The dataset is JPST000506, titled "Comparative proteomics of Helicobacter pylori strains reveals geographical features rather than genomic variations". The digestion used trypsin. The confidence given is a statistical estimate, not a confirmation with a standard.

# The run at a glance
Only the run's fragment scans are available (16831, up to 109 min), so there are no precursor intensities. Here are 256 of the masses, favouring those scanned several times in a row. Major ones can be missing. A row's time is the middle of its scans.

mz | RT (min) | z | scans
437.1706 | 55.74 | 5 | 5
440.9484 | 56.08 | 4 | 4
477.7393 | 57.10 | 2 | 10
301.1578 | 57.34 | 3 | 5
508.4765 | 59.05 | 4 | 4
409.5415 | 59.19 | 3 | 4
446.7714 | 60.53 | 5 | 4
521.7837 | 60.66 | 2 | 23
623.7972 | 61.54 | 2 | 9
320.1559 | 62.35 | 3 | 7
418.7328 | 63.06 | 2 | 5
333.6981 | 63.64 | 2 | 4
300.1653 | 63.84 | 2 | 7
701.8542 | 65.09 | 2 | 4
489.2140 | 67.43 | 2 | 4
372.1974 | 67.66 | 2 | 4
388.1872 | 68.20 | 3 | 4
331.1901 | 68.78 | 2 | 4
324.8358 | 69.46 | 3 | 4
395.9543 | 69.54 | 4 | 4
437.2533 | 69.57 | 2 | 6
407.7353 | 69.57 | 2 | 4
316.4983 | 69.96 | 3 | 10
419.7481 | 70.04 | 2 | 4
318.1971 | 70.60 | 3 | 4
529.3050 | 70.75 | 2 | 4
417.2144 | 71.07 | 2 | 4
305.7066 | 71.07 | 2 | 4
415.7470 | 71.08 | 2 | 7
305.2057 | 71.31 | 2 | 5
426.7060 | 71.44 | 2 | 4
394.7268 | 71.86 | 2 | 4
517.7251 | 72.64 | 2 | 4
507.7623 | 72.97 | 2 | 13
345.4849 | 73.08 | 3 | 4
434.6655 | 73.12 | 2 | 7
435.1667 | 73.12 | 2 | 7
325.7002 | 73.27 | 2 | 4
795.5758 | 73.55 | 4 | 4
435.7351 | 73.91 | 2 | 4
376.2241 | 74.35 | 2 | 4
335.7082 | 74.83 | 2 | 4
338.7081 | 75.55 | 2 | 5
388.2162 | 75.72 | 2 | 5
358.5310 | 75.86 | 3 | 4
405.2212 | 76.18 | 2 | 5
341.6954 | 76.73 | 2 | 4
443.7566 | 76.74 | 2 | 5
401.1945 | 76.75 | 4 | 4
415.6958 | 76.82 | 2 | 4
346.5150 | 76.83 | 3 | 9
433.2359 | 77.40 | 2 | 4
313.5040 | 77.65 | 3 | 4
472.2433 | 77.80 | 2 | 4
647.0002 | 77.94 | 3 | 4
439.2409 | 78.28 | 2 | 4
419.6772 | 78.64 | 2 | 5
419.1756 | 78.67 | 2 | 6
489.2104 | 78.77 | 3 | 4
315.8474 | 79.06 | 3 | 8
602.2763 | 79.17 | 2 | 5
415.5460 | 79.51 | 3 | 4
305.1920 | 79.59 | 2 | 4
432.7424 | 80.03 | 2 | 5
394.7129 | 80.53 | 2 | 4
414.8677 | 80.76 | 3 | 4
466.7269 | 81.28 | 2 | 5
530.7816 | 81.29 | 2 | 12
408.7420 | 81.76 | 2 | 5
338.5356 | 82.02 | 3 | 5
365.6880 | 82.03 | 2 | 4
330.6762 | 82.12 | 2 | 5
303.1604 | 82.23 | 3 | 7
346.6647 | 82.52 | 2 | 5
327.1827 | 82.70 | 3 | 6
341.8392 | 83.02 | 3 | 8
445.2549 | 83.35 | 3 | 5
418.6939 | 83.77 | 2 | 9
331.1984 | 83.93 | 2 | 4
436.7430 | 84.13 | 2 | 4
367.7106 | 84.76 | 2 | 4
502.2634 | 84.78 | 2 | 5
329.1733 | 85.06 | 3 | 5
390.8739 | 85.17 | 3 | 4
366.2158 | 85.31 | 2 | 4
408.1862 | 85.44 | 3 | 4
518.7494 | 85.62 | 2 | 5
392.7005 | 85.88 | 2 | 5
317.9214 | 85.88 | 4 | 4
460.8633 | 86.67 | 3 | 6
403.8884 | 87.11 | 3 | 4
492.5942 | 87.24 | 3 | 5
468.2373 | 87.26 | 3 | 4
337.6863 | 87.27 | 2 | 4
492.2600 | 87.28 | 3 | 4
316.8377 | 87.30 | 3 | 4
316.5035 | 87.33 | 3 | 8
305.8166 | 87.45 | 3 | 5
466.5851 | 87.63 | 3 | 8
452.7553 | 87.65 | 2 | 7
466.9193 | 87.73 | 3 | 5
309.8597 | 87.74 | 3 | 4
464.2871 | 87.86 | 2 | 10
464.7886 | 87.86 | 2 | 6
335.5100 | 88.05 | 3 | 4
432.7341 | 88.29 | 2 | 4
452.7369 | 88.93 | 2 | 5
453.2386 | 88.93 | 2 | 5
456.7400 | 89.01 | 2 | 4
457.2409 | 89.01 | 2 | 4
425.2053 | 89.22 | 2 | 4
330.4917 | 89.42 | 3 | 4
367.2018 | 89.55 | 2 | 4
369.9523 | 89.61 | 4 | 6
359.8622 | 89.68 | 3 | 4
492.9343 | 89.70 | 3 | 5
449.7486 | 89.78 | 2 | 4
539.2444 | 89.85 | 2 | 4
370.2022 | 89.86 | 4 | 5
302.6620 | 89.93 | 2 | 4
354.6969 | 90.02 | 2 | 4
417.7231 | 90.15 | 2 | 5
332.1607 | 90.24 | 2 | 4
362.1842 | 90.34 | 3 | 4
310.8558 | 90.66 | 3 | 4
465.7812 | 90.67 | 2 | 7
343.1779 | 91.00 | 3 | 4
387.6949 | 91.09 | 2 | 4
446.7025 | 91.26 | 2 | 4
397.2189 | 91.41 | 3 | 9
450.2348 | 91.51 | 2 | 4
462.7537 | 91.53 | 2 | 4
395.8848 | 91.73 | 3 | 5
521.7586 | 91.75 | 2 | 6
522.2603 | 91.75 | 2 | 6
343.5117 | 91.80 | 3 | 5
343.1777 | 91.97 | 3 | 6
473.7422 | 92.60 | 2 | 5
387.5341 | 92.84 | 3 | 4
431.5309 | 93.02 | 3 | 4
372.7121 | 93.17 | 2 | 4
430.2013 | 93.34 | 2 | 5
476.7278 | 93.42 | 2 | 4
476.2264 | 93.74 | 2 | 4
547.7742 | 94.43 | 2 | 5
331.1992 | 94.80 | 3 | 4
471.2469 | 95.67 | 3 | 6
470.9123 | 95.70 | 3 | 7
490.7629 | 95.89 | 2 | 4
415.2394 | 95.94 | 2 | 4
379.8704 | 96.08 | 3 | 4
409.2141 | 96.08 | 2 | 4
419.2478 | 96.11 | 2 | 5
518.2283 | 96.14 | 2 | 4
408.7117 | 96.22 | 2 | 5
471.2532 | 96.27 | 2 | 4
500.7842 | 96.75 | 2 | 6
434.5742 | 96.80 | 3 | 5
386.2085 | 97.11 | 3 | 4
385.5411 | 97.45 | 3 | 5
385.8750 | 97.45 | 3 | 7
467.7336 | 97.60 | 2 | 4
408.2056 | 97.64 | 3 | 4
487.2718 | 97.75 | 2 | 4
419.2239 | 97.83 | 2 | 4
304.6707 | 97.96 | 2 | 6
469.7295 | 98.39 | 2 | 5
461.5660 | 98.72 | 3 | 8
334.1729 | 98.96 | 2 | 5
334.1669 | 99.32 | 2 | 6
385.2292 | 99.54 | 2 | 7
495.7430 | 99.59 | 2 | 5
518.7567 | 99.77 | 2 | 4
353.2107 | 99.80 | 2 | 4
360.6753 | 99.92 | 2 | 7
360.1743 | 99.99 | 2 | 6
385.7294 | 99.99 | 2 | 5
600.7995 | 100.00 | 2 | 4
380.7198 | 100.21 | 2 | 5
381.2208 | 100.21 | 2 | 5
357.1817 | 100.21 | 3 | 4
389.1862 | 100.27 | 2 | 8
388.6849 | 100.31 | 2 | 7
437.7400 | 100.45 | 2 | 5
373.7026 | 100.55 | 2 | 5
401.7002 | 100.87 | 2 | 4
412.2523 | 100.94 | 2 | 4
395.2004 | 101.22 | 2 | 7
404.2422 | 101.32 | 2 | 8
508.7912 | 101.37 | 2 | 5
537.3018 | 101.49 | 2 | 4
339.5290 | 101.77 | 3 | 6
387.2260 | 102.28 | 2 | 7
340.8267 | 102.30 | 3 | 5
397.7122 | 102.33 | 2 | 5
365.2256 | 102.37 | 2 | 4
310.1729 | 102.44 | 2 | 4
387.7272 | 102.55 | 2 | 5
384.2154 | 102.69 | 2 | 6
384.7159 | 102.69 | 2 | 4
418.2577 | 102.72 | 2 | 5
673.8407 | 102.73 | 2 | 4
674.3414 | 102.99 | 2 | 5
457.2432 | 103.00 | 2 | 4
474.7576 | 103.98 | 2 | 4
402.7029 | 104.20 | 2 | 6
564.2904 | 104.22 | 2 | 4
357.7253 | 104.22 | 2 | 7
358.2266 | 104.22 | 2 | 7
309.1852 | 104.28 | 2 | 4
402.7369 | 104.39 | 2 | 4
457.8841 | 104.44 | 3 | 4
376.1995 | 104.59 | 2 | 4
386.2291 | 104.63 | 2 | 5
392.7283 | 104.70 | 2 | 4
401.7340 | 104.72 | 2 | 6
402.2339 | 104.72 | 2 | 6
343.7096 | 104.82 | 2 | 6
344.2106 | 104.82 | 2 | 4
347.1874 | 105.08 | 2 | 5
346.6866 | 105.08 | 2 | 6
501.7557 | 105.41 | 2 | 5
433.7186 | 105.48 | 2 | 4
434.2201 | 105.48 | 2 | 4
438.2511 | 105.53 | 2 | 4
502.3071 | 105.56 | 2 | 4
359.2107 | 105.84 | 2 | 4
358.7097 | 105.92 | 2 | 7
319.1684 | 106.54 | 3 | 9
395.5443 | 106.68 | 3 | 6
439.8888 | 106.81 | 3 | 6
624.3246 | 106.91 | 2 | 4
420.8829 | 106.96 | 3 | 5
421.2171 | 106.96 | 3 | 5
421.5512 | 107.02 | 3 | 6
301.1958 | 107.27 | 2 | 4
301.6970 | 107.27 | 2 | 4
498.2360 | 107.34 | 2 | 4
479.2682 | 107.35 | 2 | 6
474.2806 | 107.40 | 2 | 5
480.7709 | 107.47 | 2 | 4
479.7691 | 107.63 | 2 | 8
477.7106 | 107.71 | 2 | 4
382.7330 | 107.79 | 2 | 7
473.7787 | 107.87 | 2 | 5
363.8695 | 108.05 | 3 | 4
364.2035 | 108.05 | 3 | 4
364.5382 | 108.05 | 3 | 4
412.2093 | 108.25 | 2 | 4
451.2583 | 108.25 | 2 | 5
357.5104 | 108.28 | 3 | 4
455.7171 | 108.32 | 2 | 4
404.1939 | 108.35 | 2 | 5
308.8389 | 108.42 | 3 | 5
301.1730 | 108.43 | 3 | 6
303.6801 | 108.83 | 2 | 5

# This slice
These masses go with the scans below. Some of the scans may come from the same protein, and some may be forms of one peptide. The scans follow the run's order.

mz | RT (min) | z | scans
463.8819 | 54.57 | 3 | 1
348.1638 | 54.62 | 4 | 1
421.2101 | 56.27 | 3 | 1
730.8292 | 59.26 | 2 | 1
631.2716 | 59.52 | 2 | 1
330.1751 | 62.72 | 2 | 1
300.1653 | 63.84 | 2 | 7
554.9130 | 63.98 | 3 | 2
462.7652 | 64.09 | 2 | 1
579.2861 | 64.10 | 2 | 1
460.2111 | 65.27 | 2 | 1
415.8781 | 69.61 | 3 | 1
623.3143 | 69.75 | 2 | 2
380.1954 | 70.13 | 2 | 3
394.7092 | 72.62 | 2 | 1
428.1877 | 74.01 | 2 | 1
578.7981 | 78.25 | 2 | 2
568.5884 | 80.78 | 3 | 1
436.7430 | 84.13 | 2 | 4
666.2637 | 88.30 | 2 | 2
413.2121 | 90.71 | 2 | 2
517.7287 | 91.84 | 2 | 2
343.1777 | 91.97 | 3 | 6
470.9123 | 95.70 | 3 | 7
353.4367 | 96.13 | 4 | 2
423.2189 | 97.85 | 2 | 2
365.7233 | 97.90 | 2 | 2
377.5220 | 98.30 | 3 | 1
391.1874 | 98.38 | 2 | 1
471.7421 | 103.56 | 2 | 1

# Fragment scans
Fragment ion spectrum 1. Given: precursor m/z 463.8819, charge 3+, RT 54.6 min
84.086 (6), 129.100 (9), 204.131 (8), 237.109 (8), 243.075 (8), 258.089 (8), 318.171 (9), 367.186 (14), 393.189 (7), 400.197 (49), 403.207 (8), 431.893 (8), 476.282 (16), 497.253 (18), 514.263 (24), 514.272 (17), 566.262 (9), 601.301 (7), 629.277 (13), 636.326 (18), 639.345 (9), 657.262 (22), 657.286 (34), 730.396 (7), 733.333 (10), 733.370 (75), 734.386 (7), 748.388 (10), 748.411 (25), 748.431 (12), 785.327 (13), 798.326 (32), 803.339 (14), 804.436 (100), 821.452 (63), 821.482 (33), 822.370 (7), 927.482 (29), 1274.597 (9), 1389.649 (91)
Leading candidate: RNEPC[Carbamidomethyl]PC[Carbamidomethyl]GSGKK [strong, 90%]
From: a variant or close relative of Protein translocase subunit SecA (secA, O25475)
What each peak is: prec = 1389.649, y(7) = 733.370, b(3) = 400.197, b(5) = 657.286, y(6) = 636.326, b(4) = 497.253, y(5) = 476.282, y(7)++ = 367.186

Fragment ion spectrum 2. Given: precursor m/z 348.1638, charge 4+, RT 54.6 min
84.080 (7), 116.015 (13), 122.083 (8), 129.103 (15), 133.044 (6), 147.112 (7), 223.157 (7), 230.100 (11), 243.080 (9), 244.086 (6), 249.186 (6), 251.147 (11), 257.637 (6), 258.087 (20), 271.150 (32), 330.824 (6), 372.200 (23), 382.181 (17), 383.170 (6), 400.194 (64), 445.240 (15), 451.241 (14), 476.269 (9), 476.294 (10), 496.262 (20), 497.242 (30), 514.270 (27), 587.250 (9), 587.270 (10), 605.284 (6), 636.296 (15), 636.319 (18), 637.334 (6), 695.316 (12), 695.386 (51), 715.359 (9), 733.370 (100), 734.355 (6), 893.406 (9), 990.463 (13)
The same neutral mass as scan 1, in a different charge state and at about the same time. Shared peaks include scan 1's b(3), b(4), y(6) and y(7).
Leading candidate: RNEPC[Carbamidomethyl]PC[Carbamidomethyl]GSGKK [very strong, 99%]
From: a variant or close relative of Protein translocase subunit SecA (secA, O25475)
What each peak is: y(7) = 733.370, b(3) = 400.194, b(2) = 271.150, b(4) = 497.242, a(3) = 372.200, y(6) = 636.319, b(3)-H2O = 382.181, y(1)-H2O = 129.103, y(9) = 990.463, y(7)-H2O = 715.359, y(8) = 893.406, y(1) = 147.112, immonium K-NH3 = 84.080, y(9)+++ = 330.824, immonium C(cam) = 133.044, b(3)-NH3 = 383.170

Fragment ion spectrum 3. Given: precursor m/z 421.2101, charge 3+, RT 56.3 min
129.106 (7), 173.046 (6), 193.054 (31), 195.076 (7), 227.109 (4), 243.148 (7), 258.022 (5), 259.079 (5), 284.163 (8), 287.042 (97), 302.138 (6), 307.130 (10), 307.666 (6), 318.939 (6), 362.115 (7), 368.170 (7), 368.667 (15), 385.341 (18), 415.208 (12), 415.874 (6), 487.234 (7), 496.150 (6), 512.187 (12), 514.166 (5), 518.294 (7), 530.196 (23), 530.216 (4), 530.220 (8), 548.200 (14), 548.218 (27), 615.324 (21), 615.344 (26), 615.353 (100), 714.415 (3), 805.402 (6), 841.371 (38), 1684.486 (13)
Leading candidate: QM[Oxidation]GQSVPENKK [strong, 90%]
From: Chaperone protein HtpG (htpG, A0AAE7P6Z3)
What each peak is: b(5) = 548.218, y(5) = 615.344, b(5)-H2O = 530.196, prec-H2O+++ = 415.208, y(4) = 518.294, b(2)-NH3 = 259.079, y(6) = 714.415

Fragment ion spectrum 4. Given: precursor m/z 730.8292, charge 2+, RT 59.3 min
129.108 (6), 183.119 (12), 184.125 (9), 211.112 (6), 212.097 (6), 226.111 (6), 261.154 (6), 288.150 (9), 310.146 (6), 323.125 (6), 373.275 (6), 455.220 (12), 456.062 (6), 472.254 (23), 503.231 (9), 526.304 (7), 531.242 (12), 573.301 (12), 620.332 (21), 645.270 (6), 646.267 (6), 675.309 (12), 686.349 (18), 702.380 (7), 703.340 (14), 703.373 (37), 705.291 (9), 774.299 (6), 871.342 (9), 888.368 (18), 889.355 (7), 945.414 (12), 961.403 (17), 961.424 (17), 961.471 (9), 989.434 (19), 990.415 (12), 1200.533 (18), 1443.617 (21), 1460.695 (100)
Leading candidate: RMNENENTPNNK [very strong, 99%]
From: DUF1523 domain-containing protein (C2R72_00290, A0A2T6VYL2)
What each peak is: y(4) = 472.254, b(7) = 888.368, y(5) = 573.301, b(4) = 531.242, b(7)-NH3 = 871.342, b(2) = 288.150, y(2) = 261.154

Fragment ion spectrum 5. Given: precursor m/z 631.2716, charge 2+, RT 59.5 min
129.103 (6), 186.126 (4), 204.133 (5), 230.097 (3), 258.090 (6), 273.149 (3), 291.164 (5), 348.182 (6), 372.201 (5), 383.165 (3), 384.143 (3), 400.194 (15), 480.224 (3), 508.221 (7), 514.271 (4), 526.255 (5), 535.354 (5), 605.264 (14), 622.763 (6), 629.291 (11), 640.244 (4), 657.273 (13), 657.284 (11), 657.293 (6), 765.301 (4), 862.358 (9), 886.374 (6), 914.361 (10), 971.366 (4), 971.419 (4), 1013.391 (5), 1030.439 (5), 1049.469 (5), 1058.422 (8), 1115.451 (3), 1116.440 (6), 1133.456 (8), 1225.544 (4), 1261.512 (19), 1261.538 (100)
Against scan 1, this peptide measures about 128.10 Da lighter. The peaks in common include that scan's b(3) and b(5). Shifted by that mass: that scan's y(5) to 348.182 (y(4) here), y(6) to 508.221 (y(5) here), y(7) to 605.264 (y(6) here).
Leading candidate: RNEPC[Carbamidomethyl]PC[Carbamidomethyl]GSGK [very strong, 99%]
From: a variant or close relative of Protein translocase subunit SecA (secA, O25475)
What each peak is: prec = 1261.538, b(3) = 400.194, y(6) = 605.264, b(5) = 657.273, b(7) = 914.361, y(8) = 862.358, b(9) = 1058.422, y(5) = 508.221, y(4) = 348.182, y(1)-H2O = 129.103, prec-NH3++ = 622.763, y(2) = 204.133, a(3) = 372.201, y(3) = 291.164, y(7) = 765.301, b(5)-NH3 = 640.244, b(8) = 971.366, b(10) = 1115.451, b(3)-NH3 = 383.165, b(4)-NH3 = 480.224

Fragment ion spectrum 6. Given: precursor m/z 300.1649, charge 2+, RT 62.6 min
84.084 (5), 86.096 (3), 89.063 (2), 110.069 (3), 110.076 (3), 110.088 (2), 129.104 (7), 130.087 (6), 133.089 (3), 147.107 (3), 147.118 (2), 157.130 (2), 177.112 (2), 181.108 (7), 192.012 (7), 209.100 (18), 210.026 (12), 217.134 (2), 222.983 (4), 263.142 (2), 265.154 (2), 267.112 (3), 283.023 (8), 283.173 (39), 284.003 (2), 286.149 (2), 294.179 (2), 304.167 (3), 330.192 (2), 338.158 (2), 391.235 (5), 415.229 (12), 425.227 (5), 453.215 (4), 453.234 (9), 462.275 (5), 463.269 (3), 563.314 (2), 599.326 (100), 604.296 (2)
Leading candidate: no peptide assigned

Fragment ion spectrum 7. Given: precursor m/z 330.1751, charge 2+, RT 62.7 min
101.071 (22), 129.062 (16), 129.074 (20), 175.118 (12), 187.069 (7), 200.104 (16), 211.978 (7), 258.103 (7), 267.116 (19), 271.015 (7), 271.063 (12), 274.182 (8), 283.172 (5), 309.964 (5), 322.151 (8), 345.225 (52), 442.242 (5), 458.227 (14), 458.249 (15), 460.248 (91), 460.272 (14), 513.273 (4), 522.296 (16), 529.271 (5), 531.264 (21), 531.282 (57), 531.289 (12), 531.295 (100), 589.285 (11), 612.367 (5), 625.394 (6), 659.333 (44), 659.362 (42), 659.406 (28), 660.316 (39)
Leading candidate: GAADAVR [very strong, 99%]
From: a variant or close relative of Catalase (katA, P77872)
What each peak is: y(4) = 460.248, y(3) = 345.225, a(2) = 101.071, b(3) = 200.104, y(5) = 531.289, y(1) = 175.118, y(2) = 274.182, y(4)-H2O = 442.242, y(5)-H2O = 513.273

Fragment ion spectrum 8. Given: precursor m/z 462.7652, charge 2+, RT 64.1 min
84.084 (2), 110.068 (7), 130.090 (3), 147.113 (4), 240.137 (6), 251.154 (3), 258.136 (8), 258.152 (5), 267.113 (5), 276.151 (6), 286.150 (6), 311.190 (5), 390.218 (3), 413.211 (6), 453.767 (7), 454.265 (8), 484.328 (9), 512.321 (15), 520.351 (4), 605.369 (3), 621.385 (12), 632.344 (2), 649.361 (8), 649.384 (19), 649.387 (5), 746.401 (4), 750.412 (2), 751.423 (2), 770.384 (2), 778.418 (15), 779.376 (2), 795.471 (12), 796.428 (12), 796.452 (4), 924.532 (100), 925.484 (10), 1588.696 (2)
Leading candidate: ERLIHEK [strong, 95%]
From: Lipid A biosynthesis lauroyl acyltransferase (HGK51_01440, A0ABD7CBL6)
What each peak is: b(5) = 649.384, b(6) = 778.418, b(4) = 512.321, y(6) = 795.471, a(5) = 621.385, prec-H2O++ 13C = 454.265, prec-H2O++ = 453.767, y(2) = 276.151, b(2) = 286.150, y(3) = 413.211, a(2) = 258.152, y(5)-H2O++ = 311.190, y(1) = 147.113, b(5)-NH3 = 632.344

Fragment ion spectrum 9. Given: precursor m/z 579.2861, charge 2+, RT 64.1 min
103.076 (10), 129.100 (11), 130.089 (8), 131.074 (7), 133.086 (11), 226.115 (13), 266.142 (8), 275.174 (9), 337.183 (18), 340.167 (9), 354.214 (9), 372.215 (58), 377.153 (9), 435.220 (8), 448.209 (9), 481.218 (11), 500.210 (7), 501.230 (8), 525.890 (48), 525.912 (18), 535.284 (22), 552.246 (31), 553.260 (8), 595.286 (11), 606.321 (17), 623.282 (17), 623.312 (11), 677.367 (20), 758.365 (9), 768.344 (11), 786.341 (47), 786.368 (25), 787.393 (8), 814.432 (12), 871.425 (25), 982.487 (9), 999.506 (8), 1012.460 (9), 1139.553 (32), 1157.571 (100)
Leading candidate: GTQGHAAYPQK [very strong, 99%]
From: a variant or close relative of Succinyl-diaminopimelate desuccinylase (dapE, A0AAE7PE17)
What each peak is: prec = 1157.571, b(8) = 786.341, b(6) = 552.246, y(8) = 871.425, y(4) = 535.284, y(6) = 677.367, y(5) = 606.321, b(7) = 623.282, y(7) = 814.432, y(1)-H2O = 129.100, b(5) = 481.218, b(8)-H2O = 768.344, y(9)-NH3 = 982.487, y(2) = 275.174, y(3)-H2O = 354.214, y(9) = 999.506

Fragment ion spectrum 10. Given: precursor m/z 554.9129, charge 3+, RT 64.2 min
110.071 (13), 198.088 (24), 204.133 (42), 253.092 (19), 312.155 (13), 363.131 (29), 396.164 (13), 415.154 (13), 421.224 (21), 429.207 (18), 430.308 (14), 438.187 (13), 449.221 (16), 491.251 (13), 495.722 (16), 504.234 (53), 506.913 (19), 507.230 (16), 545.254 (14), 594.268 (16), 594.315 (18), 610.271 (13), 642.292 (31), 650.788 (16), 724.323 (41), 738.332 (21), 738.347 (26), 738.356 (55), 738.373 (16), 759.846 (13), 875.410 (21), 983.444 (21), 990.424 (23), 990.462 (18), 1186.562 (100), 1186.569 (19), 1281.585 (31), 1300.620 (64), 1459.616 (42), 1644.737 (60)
Leading candidate: GSAM[Oxidation]NPVDHPHGGGEGK [very strong, 99%]
From: Large ribosomal subunit protein uL2 (rplB, P56030)
What each peak is: y(12) = 1186.562, y(13) = 1300.620, y(8) = 738.356, y(6) = 504.234, y(2) = 204.133, b(15) = 1459.616, y(14)++ = 724.323, y(13)-NH3++ = 642.292, b(4) = 363.131, b(3)-H2O = 198.088, y(10) = 990.424, y(9) = 875.410, internal DH = 253.092, y(5)-H2O = 429.207, y(10)++ = 495.722, y(11)++ = 545.254, immonium H = 110.071, internal PVD = 312.155, y(15)++ = 759.846

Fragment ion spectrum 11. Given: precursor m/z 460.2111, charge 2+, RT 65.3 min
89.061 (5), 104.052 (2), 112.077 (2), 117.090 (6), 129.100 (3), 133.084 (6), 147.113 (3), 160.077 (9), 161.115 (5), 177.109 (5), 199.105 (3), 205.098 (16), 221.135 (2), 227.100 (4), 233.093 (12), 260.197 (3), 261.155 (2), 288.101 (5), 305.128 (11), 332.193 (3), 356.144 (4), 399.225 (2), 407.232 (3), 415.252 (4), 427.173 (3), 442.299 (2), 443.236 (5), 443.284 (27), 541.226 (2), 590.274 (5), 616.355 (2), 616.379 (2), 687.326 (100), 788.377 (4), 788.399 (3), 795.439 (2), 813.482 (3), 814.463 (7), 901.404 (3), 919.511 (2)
Leading candidate: MTPEEANK [very strong, 99%]
From: a variant or close relative of Translation initiation factor IF-2 (infB, A0A1C9ZNP4)
What each peak is: y(6) = 687.326, a(2) = 205.098, b(2) = 233.093, y(5) = 590.274, internal PE = 227.100, y(7) = 788.377, internal PEE = 356.144, y(3) = 332.193, y(1) = 147.113, internal TP = 199.105, y(2) = 261.155, immonium M = 104.052, internal PEEAN = 541.226

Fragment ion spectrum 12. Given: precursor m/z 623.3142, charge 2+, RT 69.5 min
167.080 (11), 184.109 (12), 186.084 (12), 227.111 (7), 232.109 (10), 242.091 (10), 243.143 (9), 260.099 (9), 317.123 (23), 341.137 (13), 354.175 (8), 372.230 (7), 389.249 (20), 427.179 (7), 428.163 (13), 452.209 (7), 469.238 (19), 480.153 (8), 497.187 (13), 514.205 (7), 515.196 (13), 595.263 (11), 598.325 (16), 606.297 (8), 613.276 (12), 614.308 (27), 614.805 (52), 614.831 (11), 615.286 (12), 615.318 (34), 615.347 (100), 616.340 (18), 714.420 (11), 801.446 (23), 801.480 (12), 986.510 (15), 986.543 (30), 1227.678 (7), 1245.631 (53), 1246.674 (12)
Leading candidate: QMGQSVPENKK [very strong, 99%]
From: Chaperone protein HtpG (htpG, A0AAE7P6Z3)
What each peak is: y(5) = 615.347, prec = 1245.631, prec-NH3++ = 614.805, y(9) = 986.543, prec-H2O++ = 614.308, y(7) = 801.446, b(3) = 317.123, y(3) = 389.249, internal PENK = 469.238, y(5)-NH3 = 598.325, b(5)-NH3 = 515.196, b(4)-NH3 = 428.163, b(6)-H2O = 613.276, y(6) = 714.420, a(2) = 232.109, internal NK = 243.143, b(5)-H2O = 514.205, b(4)-H2O = 427.179, y(3)-NH3 = 372.230

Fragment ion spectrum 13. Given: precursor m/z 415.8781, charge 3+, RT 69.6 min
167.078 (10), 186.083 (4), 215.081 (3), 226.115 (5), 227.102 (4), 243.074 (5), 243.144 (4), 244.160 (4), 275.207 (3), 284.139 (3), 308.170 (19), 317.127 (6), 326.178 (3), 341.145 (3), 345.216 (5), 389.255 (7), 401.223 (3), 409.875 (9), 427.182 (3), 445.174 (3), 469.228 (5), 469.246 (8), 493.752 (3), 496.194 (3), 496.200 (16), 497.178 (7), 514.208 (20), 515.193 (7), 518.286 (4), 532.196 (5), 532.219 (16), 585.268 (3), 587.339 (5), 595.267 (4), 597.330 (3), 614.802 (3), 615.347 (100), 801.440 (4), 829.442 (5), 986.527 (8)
The same neutral mass as scan 12, at another charge and at about the same time. Shared peaks include scan 12's b(3), y(3), y(5), y(7) and y(9).
Leading candidate: QMGQSVPENKK [very strong, 99%]
From: Chaperone protein HtpG (htpG, A0AAE7P6Z3)
What each peak is: y(5) = 615.347, b(5)-H2O = 514.208, b(5) = 532.219, prec-H2O+++ = 409.875, y(9) = 986.527, b(5)-NH3 = 515.193, y(3) = 389.255, b(3) = 317.127, internal PE = 227.102, internal NK = 243.144, y(4) = 518.286, y(7) = 801.440, y(5)-H2O = 597.330, b(4)-H2O = 427.182, internal PEN = 341.145, y(2) = 275.207, y(7)++ = 401.223

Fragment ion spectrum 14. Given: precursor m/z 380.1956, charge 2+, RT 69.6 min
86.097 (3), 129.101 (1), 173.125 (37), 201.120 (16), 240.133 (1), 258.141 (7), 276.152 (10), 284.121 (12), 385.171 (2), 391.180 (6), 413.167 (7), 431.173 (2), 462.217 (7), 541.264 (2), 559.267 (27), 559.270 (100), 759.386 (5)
Leading candidate: SLPADEK [very strong, 99%]
From: Catalase (katA, P77872)
What each peak is: y(5) = 559.270, a(2) = 173.125, b(2) = 201.120, internal PAD = 284.121, y(2) = 276.152, internal PADE = 413.167, y(4) = 462.217, y(2)-H2O = 258.141, y(3) = 391.180, prec = 759.386, immonium L/I = 86.097, y(5)-H2O = 541.264, y(1)-H2O = 129.101

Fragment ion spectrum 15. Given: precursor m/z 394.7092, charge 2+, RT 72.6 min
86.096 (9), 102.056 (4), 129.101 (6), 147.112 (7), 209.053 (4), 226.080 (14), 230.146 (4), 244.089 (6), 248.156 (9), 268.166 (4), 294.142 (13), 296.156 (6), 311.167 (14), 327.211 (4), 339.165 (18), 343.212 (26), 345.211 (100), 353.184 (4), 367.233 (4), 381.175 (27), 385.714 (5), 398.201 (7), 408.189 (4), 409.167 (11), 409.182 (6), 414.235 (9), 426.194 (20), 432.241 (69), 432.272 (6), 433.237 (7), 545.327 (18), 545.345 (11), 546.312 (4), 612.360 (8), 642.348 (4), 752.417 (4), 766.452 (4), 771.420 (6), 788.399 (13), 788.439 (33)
Leading candidate: ENLSPTK [very strong, 99%]
From: a variant or close relative of Probable dihydroorotase-like protein (pyrC', O25045)
What each peak is: y(3) = 345.211, y(4) = 432.241, b(4)-H2O = 426.194, b(3)-H2O = 339.165, y(5) = 545.327, b(2)-H2O = 226.080, immonium L/I = 86.096, y(2) = 248.156, y(4)-H2O = 414.235, y(1) = 147.112, y(1)-H2O = 129.101, b(2) = 244.089, a(1) = 102.056, y(6)-NH3 = 642.348, y(2)-H2O = 230.146

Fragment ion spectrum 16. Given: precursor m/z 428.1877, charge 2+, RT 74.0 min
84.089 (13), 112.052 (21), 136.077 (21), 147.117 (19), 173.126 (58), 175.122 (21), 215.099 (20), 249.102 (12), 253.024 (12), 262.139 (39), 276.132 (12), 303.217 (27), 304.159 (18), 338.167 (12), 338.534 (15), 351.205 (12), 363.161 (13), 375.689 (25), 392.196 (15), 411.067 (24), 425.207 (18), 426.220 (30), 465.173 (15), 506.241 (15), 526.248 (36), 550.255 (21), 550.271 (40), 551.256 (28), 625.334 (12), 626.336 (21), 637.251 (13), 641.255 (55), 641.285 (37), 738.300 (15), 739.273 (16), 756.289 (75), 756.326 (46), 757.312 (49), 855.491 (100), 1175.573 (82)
Leading candidate: none found

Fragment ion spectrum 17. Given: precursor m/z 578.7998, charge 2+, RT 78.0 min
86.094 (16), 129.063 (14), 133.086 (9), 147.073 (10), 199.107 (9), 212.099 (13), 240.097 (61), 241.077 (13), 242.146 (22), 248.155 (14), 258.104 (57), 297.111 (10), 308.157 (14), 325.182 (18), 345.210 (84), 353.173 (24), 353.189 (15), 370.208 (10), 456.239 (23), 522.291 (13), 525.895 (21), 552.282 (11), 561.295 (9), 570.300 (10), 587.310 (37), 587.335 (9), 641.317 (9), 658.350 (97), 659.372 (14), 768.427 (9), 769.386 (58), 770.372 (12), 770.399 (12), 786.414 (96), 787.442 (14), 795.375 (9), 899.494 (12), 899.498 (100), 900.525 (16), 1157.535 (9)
Leading candidate: EQIQANQPTK [very strong, 99%]
From: Translation initiation factor IF-2 (infB, A0A1C9ZNP4)
What each peak is: y(6) = 658.350, y(7) = 786.414, y(3) = 345.210, b(2)-H2O = 240.097, y(7)-NH3 = 769.386, b(2) = 258.104, y(5) = 587.310, y(4)-NH3 = 456.239, internal QI = 242.146, immonium L/I = 86.094, y(2) = 248.155, b(2)-NH3 = 241.077, y(8) = 899.494, b(5)-H2O = 552.282, internal QIQ = 370.208, y(6)-NH3 = 641.317, b(7)-NH3 = 795.375, internal PT = 199.107

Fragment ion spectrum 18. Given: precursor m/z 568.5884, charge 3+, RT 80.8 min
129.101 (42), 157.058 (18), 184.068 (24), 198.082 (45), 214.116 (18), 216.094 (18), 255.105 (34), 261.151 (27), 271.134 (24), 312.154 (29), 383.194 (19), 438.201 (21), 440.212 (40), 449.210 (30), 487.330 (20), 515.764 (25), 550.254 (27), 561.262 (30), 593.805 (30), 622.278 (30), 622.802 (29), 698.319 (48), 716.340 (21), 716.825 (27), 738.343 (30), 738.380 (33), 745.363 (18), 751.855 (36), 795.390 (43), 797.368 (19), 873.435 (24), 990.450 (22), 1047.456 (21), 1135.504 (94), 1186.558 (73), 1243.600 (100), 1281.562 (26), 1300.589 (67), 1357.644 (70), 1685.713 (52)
Leading candidate: unknown

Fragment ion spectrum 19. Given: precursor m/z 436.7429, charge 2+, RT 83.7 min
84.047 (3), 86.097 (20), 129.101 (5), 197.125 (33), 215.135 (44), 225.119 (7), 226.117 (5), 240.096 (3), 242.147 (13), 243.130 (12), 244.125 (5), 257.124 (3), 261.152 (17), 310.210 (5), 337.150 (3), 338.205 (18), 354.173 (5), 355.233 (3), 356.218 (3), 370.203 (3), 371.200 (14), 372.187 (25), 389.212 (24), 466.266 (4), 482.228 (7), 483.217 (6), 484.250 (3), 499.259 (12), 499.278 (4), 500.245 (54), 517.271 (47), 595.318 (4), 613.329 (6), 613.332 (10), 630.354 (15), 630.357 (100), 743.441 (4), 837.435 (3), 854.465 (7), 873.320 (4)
Leading candidate: EILQQNK [very strong, 99%]
From: Chaperone protein HtpG (htpG, A0AAE7P6Z3)
What each peak is: y(5) = 630.357, y(4)-NH3 = 500.245, y(4) = 517.271, a(2) = 215.135, y(3)-NH3 = 372.187, y(3) = 389.212, immonium L/I = 86.097, b(3)-H2O = 338.205, y(2) = 261.152, y(3)-H2O = 371.200, internal LQ = 242.147, y(4)-H2O = 499.259, b(2) = 243.130, b(2)-H2O = 225.119, y(5)-NH3 = 613.329, y(1)-H2O = 129.101, y(2)-NH3 = 244.125, b(5)-NH3 = 595.318, y(6) = 743.441, b(4)-H2O = 466.266, internal QQ = 257.124, internal ILQ = 355.233, internal LQQN = 484.250, b(3) = 356.218

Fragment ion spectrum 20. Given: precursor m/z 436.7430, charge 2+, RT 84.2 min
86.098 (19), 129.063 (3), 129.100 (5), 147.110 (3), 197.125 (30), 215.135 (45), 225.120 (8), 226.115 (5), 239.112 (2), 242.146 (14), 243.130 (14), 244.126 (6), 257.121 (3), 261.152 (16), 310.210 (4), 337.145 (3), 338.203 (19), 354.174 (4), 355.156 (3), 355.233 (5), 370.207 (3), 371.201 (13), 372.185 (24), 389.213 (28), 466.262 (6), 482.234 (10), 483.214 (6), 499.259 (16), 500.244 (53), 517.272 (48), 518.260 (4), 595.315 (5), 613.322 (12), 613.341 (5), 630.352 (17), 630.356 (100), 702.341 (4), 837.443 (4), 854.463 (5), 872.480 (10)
The same precursor as scan 19. The peaks in common include scan 19's b(2), y(2), y(3), y(4) and y(5).
Leading candidate: EILQQNK [very strong, 99%]
From: Chaperone protein HtpG (htpG, A0AAE7P6Z3)
What each peak is: y(5) = 630.356, y(4)-NH3 = 500.244, y(4) = 517.272, y(3) = 389.213, y(3)-NH3 = 372.185, b(3)-H2O = 338.203, immonium L/I = 86.098, y(4)-H2O = 499.259, y(2) = 261.152, internal LQ = 242.146, b(2) = 243.130, y(3)-H2O = 371.201, y(5)-NH3 = 613.322, prec = 872.480, b(2)-H2O = 225.120, b(4)-H2O = 466.262, y(2)-NH3 = 244.126, b(5)-NH3 = 595.315, internal ILQ = 355.233, internal QQ = 257.121, internal LQQ = 370.207

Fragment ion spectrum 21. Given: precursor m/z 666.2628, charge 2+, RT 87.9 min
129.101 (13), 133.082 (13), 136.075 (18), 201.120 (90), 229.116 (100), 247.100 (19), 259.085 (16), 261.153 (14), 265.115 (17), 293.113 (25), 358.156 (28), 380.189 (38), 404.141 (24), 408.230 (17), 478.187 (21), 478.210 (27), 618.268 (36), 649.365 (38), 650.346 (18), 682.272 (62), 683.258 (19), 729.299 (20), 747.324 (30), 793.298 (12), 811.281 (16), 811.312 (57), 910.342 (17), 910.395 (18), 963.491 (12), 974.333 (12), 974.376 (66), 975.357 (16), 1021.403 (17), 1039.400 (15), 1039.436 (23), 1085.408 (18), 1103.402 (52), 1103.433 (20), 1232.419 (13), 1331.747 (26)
Leading candidate: VEEYEGM[Oxidation]GC[Carbamidomethyl]NK [very strong, 99%]
From: Catalase-related peroxidase (F7218_07725, A0A7K1P2E8)
What each peak is: b(2) = 229.116, a(2) = 201.120, y(8) = 974.376, y(6) = 682.272, y(7) = 811.312, y(9) = 1103.402, y(6)-CH4SO = 618.268, b(3) = 358.156, y(4) = 478.210, internal EY = 293.113, y(9)-H2O = 1085.408, immonium Y = 136.075, internal EY-CO = 265.115, y(2) = 261.153, y(1)-H2O = 129.101, y(7)-H2O = 793.298

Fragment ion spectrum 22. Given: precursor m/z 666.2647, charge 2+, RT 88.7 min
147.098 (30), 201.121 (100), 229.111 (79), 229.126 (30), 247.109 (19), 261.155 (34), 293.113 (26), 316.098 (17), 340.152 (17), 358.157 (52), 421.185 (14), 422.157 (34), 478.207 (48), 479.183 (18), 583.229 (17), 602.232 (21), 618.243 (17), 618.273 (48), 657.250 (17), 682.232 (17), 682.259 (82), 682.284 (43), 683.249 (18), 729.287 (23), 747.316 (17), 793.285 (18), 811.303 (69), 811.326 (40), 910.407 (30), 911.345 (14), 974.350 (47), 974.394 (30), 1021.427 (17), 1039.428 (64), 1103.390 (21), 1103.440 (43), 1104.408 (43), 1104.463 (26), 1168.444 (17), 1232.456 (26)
The same precursor as scan 21. Shared peaks include that scan's b(3), y(2), y(4), y(6) and y(7).
Leading candidate: VEEYEGM[Oxidation]GC[Carbamidomethyl]NK [very strong, 99%]
From: Catalase-related peroxidase (F7218_07725, A0A7K1P2E8)
What each peak is: a(2) = 201.121, y(6) = 682.259, y(7) = 811.303, b(3) = 358.157, y(4) = 478.207, y(2) = 261.155, internal EEY = 422.157, y(10) = 1232.456, y(8)-NH3++ = 479.183, y(7)-H2O = 793.285, b(3)-H2O = 340.152, prec-H2O++ = 657.250, y(3) = 421.185, b(8) = 911.345

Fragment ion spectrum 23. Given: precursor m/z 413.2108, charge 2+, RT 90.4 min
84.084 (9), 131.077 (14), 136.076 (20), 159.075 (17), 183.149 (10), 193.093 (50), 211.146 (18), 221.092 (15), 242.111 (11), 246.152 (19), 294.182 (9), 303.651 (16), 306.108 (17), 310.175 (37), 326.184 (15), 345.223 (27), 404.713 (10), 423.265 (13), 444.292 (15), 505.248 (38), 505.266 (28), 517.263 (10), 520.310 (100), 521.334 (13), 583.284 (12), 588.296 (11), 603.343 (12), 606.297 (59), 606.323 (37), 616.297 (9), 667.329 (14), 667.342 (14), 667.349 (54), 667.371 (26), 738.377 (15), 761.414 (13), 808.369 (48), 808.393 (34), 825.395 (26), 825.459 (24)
Leading candidate: SAM[Oxidation]PIYK [very strong, 99%]
From: Triosephosphate isomerase (tpiA, A0AAE7ASB8)
What each peak is: y(4) = 520.310, y(5) = 667.349, y(2) = 310.175, immonium Y = 136.076, b(2) = 159.075, b(3) = 306.108, y(6) = 738.377, y(3) = 423.265, y(5)-CH4SO = 603.343, b(3)-CH4SO = 242.111

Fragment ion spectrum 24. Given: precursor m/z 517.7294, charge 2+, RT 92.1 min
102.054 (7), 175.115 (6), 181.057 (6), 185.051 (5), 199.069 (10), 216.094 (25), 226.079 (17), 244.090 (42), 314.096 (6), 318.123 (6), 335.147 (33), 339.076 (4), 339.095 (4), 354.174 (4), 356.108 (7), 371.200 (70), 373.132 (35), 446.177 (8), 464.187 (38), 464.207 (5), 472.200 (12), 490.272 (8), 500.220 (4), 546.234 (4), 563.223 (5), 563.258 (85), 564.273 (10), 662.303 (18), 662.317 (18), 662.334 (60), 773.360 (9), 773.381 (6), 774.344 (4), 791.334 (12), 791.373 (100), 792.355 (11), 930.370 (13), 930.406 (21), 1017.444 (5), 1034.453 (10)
Leading candidate: NEEVVEC[Carbamidomethyl]R [very strong, 99%]
From: a variant or close relative of Probable dihydroorotase-like protein (pyrC', O25045)
What each peak is: y(6) = 791.373, y(4) = 563.258, y(5) = 662.334, b(2) = 244.090, y(3) = 464.187, b(3) = 373.132, y(2) = 335.147, a(2) = 216.094, b(2)-H2O = 226.079, b(4) = 472.200, prec = 1034.453, y(6)-H2O = 773.360, y(3)-H2O = 446.177, b(3)-NH3 = 356.108, immonium E = 102.054, y(2)-NH3 = 318.123, y(1) = 175.115, y(6)-NH3 = 774.344, y(4)-NH3 = 546.234

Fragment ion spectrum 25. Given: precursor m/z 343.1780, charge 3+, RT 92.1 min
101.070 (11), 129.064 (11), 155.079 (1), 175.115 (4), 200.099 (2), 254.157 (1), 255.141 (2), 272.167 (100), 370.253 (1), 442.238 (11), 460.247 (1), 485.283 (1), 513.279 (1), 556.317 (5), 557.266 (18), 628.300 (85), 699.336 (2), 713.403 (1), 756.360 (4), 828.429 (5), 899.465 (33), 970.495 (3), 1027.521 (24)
Relative to scan 7, this peptide measures about 368.18 Da heavier. Shared peaks include scan 7's b(3) and y(1). Shifted by that mass: scan 7's y(3) to 713.403 (y(6) here), y(4) to 828.429 (y(7) here), y(5) to 899.465 (y(8) here).
Leading candidate: GAADAVRDPR [very strong, 99%]
From: a variant or close relative of Catalase (katA, P77872)
What each peak is: y(2) = 272.167, y(8) = 899.465, prec = 1027.521, internal DAVR = 442.238, b(2) = 129.064, a(2) = 101.070, y(7) = 828.429, b(8) = 756.360, y(1) = 175.115, y(9) = 970.495, y(2)-NH3 = 255.141, b(3) = 200.099, y(2)-H2O = 254.157, y(6) = 713.403

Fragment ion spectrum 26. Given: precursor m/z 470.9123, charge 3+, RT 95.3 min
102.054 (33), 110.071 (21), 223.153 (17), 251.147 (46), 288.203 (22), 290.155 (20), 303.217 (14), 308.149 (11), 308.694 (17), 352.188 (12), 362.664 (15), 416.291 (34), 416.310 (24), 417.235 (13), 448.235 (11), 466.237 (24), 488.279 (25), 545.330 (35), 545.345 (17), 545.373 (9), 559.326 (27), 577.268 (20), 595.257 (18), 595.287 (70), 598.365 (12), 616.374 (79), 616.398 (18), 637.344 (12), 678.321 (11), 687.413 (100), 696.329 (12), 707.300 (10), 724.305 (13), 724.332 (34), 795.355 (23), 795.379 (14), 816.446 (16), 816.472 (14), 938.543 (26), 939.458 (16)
Leading candidate: HLTNEEAAEIRK [very strong, 99%]
From: a variant or close relative of Catalase (katA, P77872)
What each peak is: y(6) = 687.413, y(5) = 616.374, b(5) = 595.287, b(2) = 251.147, b(6) = 724.332, y(3) = 416.291, immonium E = 102.054, b(4) = 466.237, b(7) = 795.355, immonium H = 110.071, b(5)-H2O = 577.268, a(2) = 223.153, y(5)++ = 308.694, y(4) = 545.345, y(7) = 816.446, b(6)++ = 362.664, y(2) = 303.217, y(11)++ = 637.344, y(5)-H2O = 598.365, a(6) = 696.329, b(4)-H2O = 448.235, b(6)-NH3 = 707.300

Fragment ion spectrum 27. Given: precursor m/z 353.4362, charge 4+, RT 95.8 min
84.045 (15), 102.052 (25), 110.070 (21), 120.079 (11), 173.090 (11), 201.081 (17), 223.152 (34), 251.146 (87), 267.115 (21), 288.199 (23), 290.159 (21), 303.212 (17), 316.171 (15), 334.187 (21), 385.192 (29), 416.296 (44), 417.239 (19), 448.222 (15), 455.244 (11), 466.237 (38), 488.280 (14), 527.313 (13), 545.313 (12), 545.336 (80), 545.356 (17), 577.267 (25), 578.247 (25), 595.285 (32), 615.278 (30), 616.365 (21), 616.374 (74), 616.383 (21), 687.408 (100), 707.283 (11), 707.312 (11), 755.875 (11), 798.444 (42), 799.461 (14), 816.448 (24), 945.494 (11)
The same neutral mass as scan 26, at another charge and at about the same time. Shared peaks include that scan's b(4), b(5), y(2), y(3), y(4), y(5), y(6) and y(7).
Leading candidate: HLTNEEAAEIRK [very strong, 99%]
From: a variant or close relative of Catalase (katA, P77872)
What each peak is: y(6) = 687.408, b(2) = 251.146, y(4) = 545.336, y(5) = 616.374, y(3) = 416.296, y(7)-H2O = 798.444, b(4) = 466.237, a(2) = 223.152, b(5) = 595.285, b(5)-H2O = 577.267, b(5)-NH3 = 578.247, y(7) = 816.448, b(3)-H2O = 334.187, immonium H = 110.070, y(2) = 303.212, b(4)-H2O = 448.222, y(8) = 945.494

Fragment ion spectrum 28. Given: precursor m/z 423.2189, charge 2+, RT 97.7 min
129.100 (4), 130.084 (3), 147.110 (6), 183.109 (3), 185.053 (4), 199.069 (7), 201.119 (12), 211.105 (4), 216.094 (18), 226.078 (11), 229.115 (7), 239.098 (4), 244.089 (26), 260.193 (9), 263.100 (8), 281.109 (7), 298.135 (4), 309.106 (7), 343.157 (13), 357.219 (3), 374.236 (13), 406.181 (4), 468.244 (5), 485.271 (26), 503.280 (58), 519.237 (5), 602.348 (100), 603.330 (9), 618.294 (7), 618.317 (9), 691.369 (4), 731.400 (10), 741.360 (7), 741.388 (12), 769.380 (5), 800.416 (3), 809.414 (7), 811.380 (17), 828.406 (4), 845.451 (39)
Leading candidate: NEVENLK [very strong, 99%]
From: Probable transcriptional regulatory protein HP_0162 (HP_0162, O24970)
What each peak is: y(5) = 602.348, y(4) = 503.280, b(2) = 244.089, y(4)-H2O = 485.271, a(2) = 216.094, b(3) = 343.157, y(3) = 374.236, internal EV-CO = 201.119, b(2)-H2O = 226.078, y(6) = 731.400, y(2) = 260.193, internal EV = 229.115, y(1) = 147.110, y(1)-H2O = 129.100, internal EV-H2O = 211.105, y(1)-NH3 = 130.084, y(3)-NH3 = 357.219

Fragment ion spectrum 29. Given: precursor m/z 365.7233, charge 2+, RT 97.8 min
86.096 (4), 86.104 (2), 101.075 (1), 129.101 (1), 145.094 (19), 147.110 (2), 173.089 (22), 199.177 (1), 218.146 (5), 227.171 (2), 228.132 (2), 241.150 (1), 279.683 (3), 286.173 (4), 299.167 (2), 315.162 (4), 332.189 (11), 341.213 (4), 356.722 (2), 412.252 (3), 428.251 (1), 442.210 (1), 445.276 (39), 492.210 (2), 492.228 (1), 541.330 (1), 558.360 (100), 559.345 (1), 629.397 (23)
Leading candidate: TAILNAK [very strong, 99%]
From: Probable transcriptional regulatory protein HP_0162 (HP_0162, O24970) (or a close relative)
What each peak is: y(5) = 558.360, y(4) = 445.276, y(6) = 629.397, b(2) = 173.089, a(2) = 145.094, y(3) = 332.189, y(2) = 218.146, b(3) = 286.173, immonium L/I = 86.096, internal ILN = 341.213, y(3)-NH3 = 315.162, y(5)++ = 279.683, internal AILN = 412.252, internal LN = 228.132, internal IL = 227.171, prec-H2O++ = 356.722, internal LNA = 299.167, y(1) = 147.110, y(5)-NH3 = 541.330, y(1)-H2O = 129.101, y(4)-NH3 = 428.251, internal IL-CO = 199.177

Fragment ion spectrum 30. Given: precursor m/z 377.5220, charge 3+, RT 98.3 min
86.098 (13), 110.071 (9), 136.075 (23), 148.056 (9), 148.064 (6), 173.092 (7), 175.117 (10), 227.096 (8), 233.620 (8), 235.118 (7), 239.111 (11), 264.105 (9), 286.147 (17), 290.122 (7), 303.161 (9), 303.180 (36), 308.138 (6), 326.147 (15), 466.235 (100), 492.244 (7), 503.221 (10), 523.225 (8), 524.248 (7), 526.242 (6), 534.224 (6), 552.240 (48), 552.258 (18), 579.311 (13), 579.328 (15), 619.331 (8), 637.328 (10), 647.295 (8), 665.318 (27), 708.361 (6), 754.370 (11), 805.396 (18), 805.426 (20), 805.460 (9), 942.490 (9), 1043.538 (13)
Leading candidate: STHPEIYQR [very strong, 99%]
From: Lipid A biosynthesis lauroyl acyltransferase (HGK51_01440, A0ABD7CBL6)
What each peak is: y(3) = 466.235, b(5) = 552.240, y(2) = 303.180, b(6) = 665.318, immonium Y = 136.075, y(6) = 805.426, y(2)-NH3 = 286.147, y(4) = 579.328, b(3) = 326.147, y(8) = 1043.538, immonium L/I = 86.098, a(6) = 637.328, y(1) = 175.117, y(7) = 942.490, immonium H = 110.071, y(3)++ = 233.620, a(5) = 524.248, internal HP = 235.118, b(5)-H2O = 534.224, y(5) = 708.361, b(3)-H2O = 308.138

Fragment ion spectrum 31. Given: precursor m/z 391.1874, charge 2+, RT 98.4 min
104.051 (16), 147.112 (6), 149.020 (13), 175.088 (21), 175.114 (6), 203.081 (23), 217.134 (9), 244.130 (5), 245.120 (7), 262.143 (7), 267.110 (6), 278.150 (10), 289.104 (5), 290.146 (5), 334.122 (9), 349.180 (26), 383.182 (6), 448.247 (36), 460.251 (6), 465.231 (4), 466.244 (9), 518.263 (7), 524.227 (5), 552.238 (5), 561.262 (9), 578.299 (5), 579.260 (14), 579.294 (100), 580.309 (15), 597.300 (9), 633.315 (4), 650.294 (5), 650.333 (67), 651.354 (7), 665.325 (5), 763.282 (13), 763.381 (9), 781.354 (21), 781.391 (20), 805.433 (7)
Leading candidate: MAMVSSR [very strong, 98%]
From: a variant or close relative of Metalloendopeptidase like protein (NCTC13338_01021, A0A377IRH3)
What each peak is: y(5) = 579.294, y(4) = 448.247, y(3) = 349.180, b(2) = 203.081, a(2) = 175.088, immonium M = 104.051, b(3) = 334.122, y(2)-NH3 = 245.120, y(1) = 175.114, y(5)++ = 290.146

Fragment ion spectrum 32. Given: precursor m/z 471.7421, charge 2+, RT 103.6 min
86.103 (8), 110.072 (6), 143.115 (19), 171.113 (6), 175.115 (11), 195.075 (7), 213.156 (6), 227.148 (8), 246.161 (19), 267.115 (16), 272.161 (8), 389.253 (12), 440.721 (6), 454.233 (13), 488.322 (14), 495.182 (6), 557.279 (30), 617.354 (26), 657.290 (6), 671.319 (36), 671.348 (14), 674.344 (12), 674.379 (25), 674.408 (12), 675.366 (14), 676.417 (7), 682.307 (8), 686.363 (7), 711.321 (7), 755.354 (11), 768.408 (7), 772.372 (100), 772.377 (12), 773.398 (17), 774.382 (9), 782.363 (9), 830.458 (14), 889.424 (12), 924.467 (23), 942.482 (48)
Leading candidate: unassigned

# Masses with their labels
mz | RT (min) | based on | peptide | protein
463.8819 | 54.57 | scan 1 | RNEPC[Carbamidomethyl]PC[Carbamidomethyl]GSGKK | a variant or close relative of secA
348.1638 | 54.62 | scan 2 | RNEPC[Carbamidomethyl]PC[Carbamidomethyl]GSGKK | a variant or close relative of secA
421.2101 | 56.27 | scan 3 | QM[Oxidation]GQSVPENKK | htpG
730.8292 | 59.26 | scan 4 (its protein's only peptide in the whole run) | RMNENENTPNNK | DUF1523 domain-containing protein (A0A2T6VYL2) (rests on one peptide)
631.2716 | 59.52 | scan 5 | RNEPC[Carbamidomethyl]PC[Carbamidomethyl]GSGK | a variant or close relative of secA
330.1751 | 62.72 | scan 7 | GAADAVR | a variant or close relative of katA
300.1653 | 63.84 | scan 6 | unknown | -
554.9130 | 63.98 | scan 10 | GSAM[Oxidation]NPVDHPHGGGEGK | rplB
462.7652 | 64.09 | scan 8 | ERLIHEK | Lipid A biosynthesis lauroyl acyltransferase (A0ABD7CBL6)
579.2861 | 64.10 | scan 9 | GTQGHAAYPQK | a variant or close relative of dapE
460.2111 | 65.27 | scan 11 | MTPEEANK | a variant or close relative of infB
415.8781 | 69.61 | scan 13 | QMGQSVPENKK | htpG
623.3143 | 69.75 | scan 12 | QMGQSVPENKK | htpG
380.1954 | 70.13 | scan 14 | SLPADEK | katA
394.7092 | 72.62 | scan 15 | ENLSPTK | a variant or close relative of pyrC'
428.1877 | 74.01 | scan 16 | unknown | -
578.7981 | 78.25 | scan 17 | EQIQANQPTK | infB
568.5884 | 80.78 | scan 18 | unknown | -
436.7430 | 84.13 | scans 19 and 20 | EILQQNK | htpG
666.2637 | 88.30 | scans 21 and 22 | VEEYEGM[Oxidation]GC[Carbamidomethyl]NK | Catalase-related peroxidase (A0A7K1P2E8)
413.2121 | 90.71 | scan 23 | SAM[Oxidation]PIYK | tpiA
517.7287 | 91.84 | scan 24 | NEEVVEC[Carbamidomethyl]R | a variant or close relative of pyrC'
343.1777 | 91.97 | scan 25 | GAADAVRDPR | a variant or close relative of katA
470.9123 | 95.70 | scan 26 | HLTNEEAAEIRK | a variant or close relative of katA
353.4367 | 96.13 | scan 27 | HLTNEEAAEIRK | a variant or close relative of katA
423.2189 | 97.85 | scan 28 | NEVENLK | HP_0162
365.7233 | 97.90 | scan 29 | TAILNAK | HP_0162 (or a close relative)
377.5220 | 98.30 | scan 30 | STHPEIYQR | Lipid A biosynthesis lauroyl acyltransferase (A0ABD7CBL6)
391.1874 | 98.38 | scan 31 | MAMVSSR | a variant or close relative of Metalloendopeptidase like protein (A0A377IRH3)
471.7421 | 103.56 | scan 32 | unknown | -

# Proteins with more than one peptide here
- Scans 1, 2 and 5: 2 peptides of Protein translocase subunit SecA (secA, O25475) or of its close relatives.
- Scans 3, 12, 13, 19 and 20: 2 peptides of Chaperone protein HtpG (htpG, A0AAE7P6Z3). These scans cover residues 342-348 and 551-561 of its 621 residues.
- Scans 7, 14, 25, 26 and 27: 4 peptides of Catalase (katA, P77872) or of its close relatives.
- Scans 8 and 30: 2 peptides of Lipid A biosynthesis lauroyl acyltransferase (HGK51_01440, A0ABD7CBL6). These scans cover residues 5-11 and 320-328 of its 328 residues.
- Scans 11 and 17: 2 peptides of Translation initiation factor IF-2 (infB, A0A1C9ZNP4) or of its close relatives.
- Scans 15 and 24: 2 peptides of Probable dihydroorotase-like protein (pyrC', O25045) or of its close relatives.
- Scans 28 and 29: 2 peptides of Probable transcriptional regulatory protein HP_0162 (HP_0162, O24970). These scans cover residues 49-55 and 142-148 of its 240 residues. 1 of the peptides could also come from a close relative.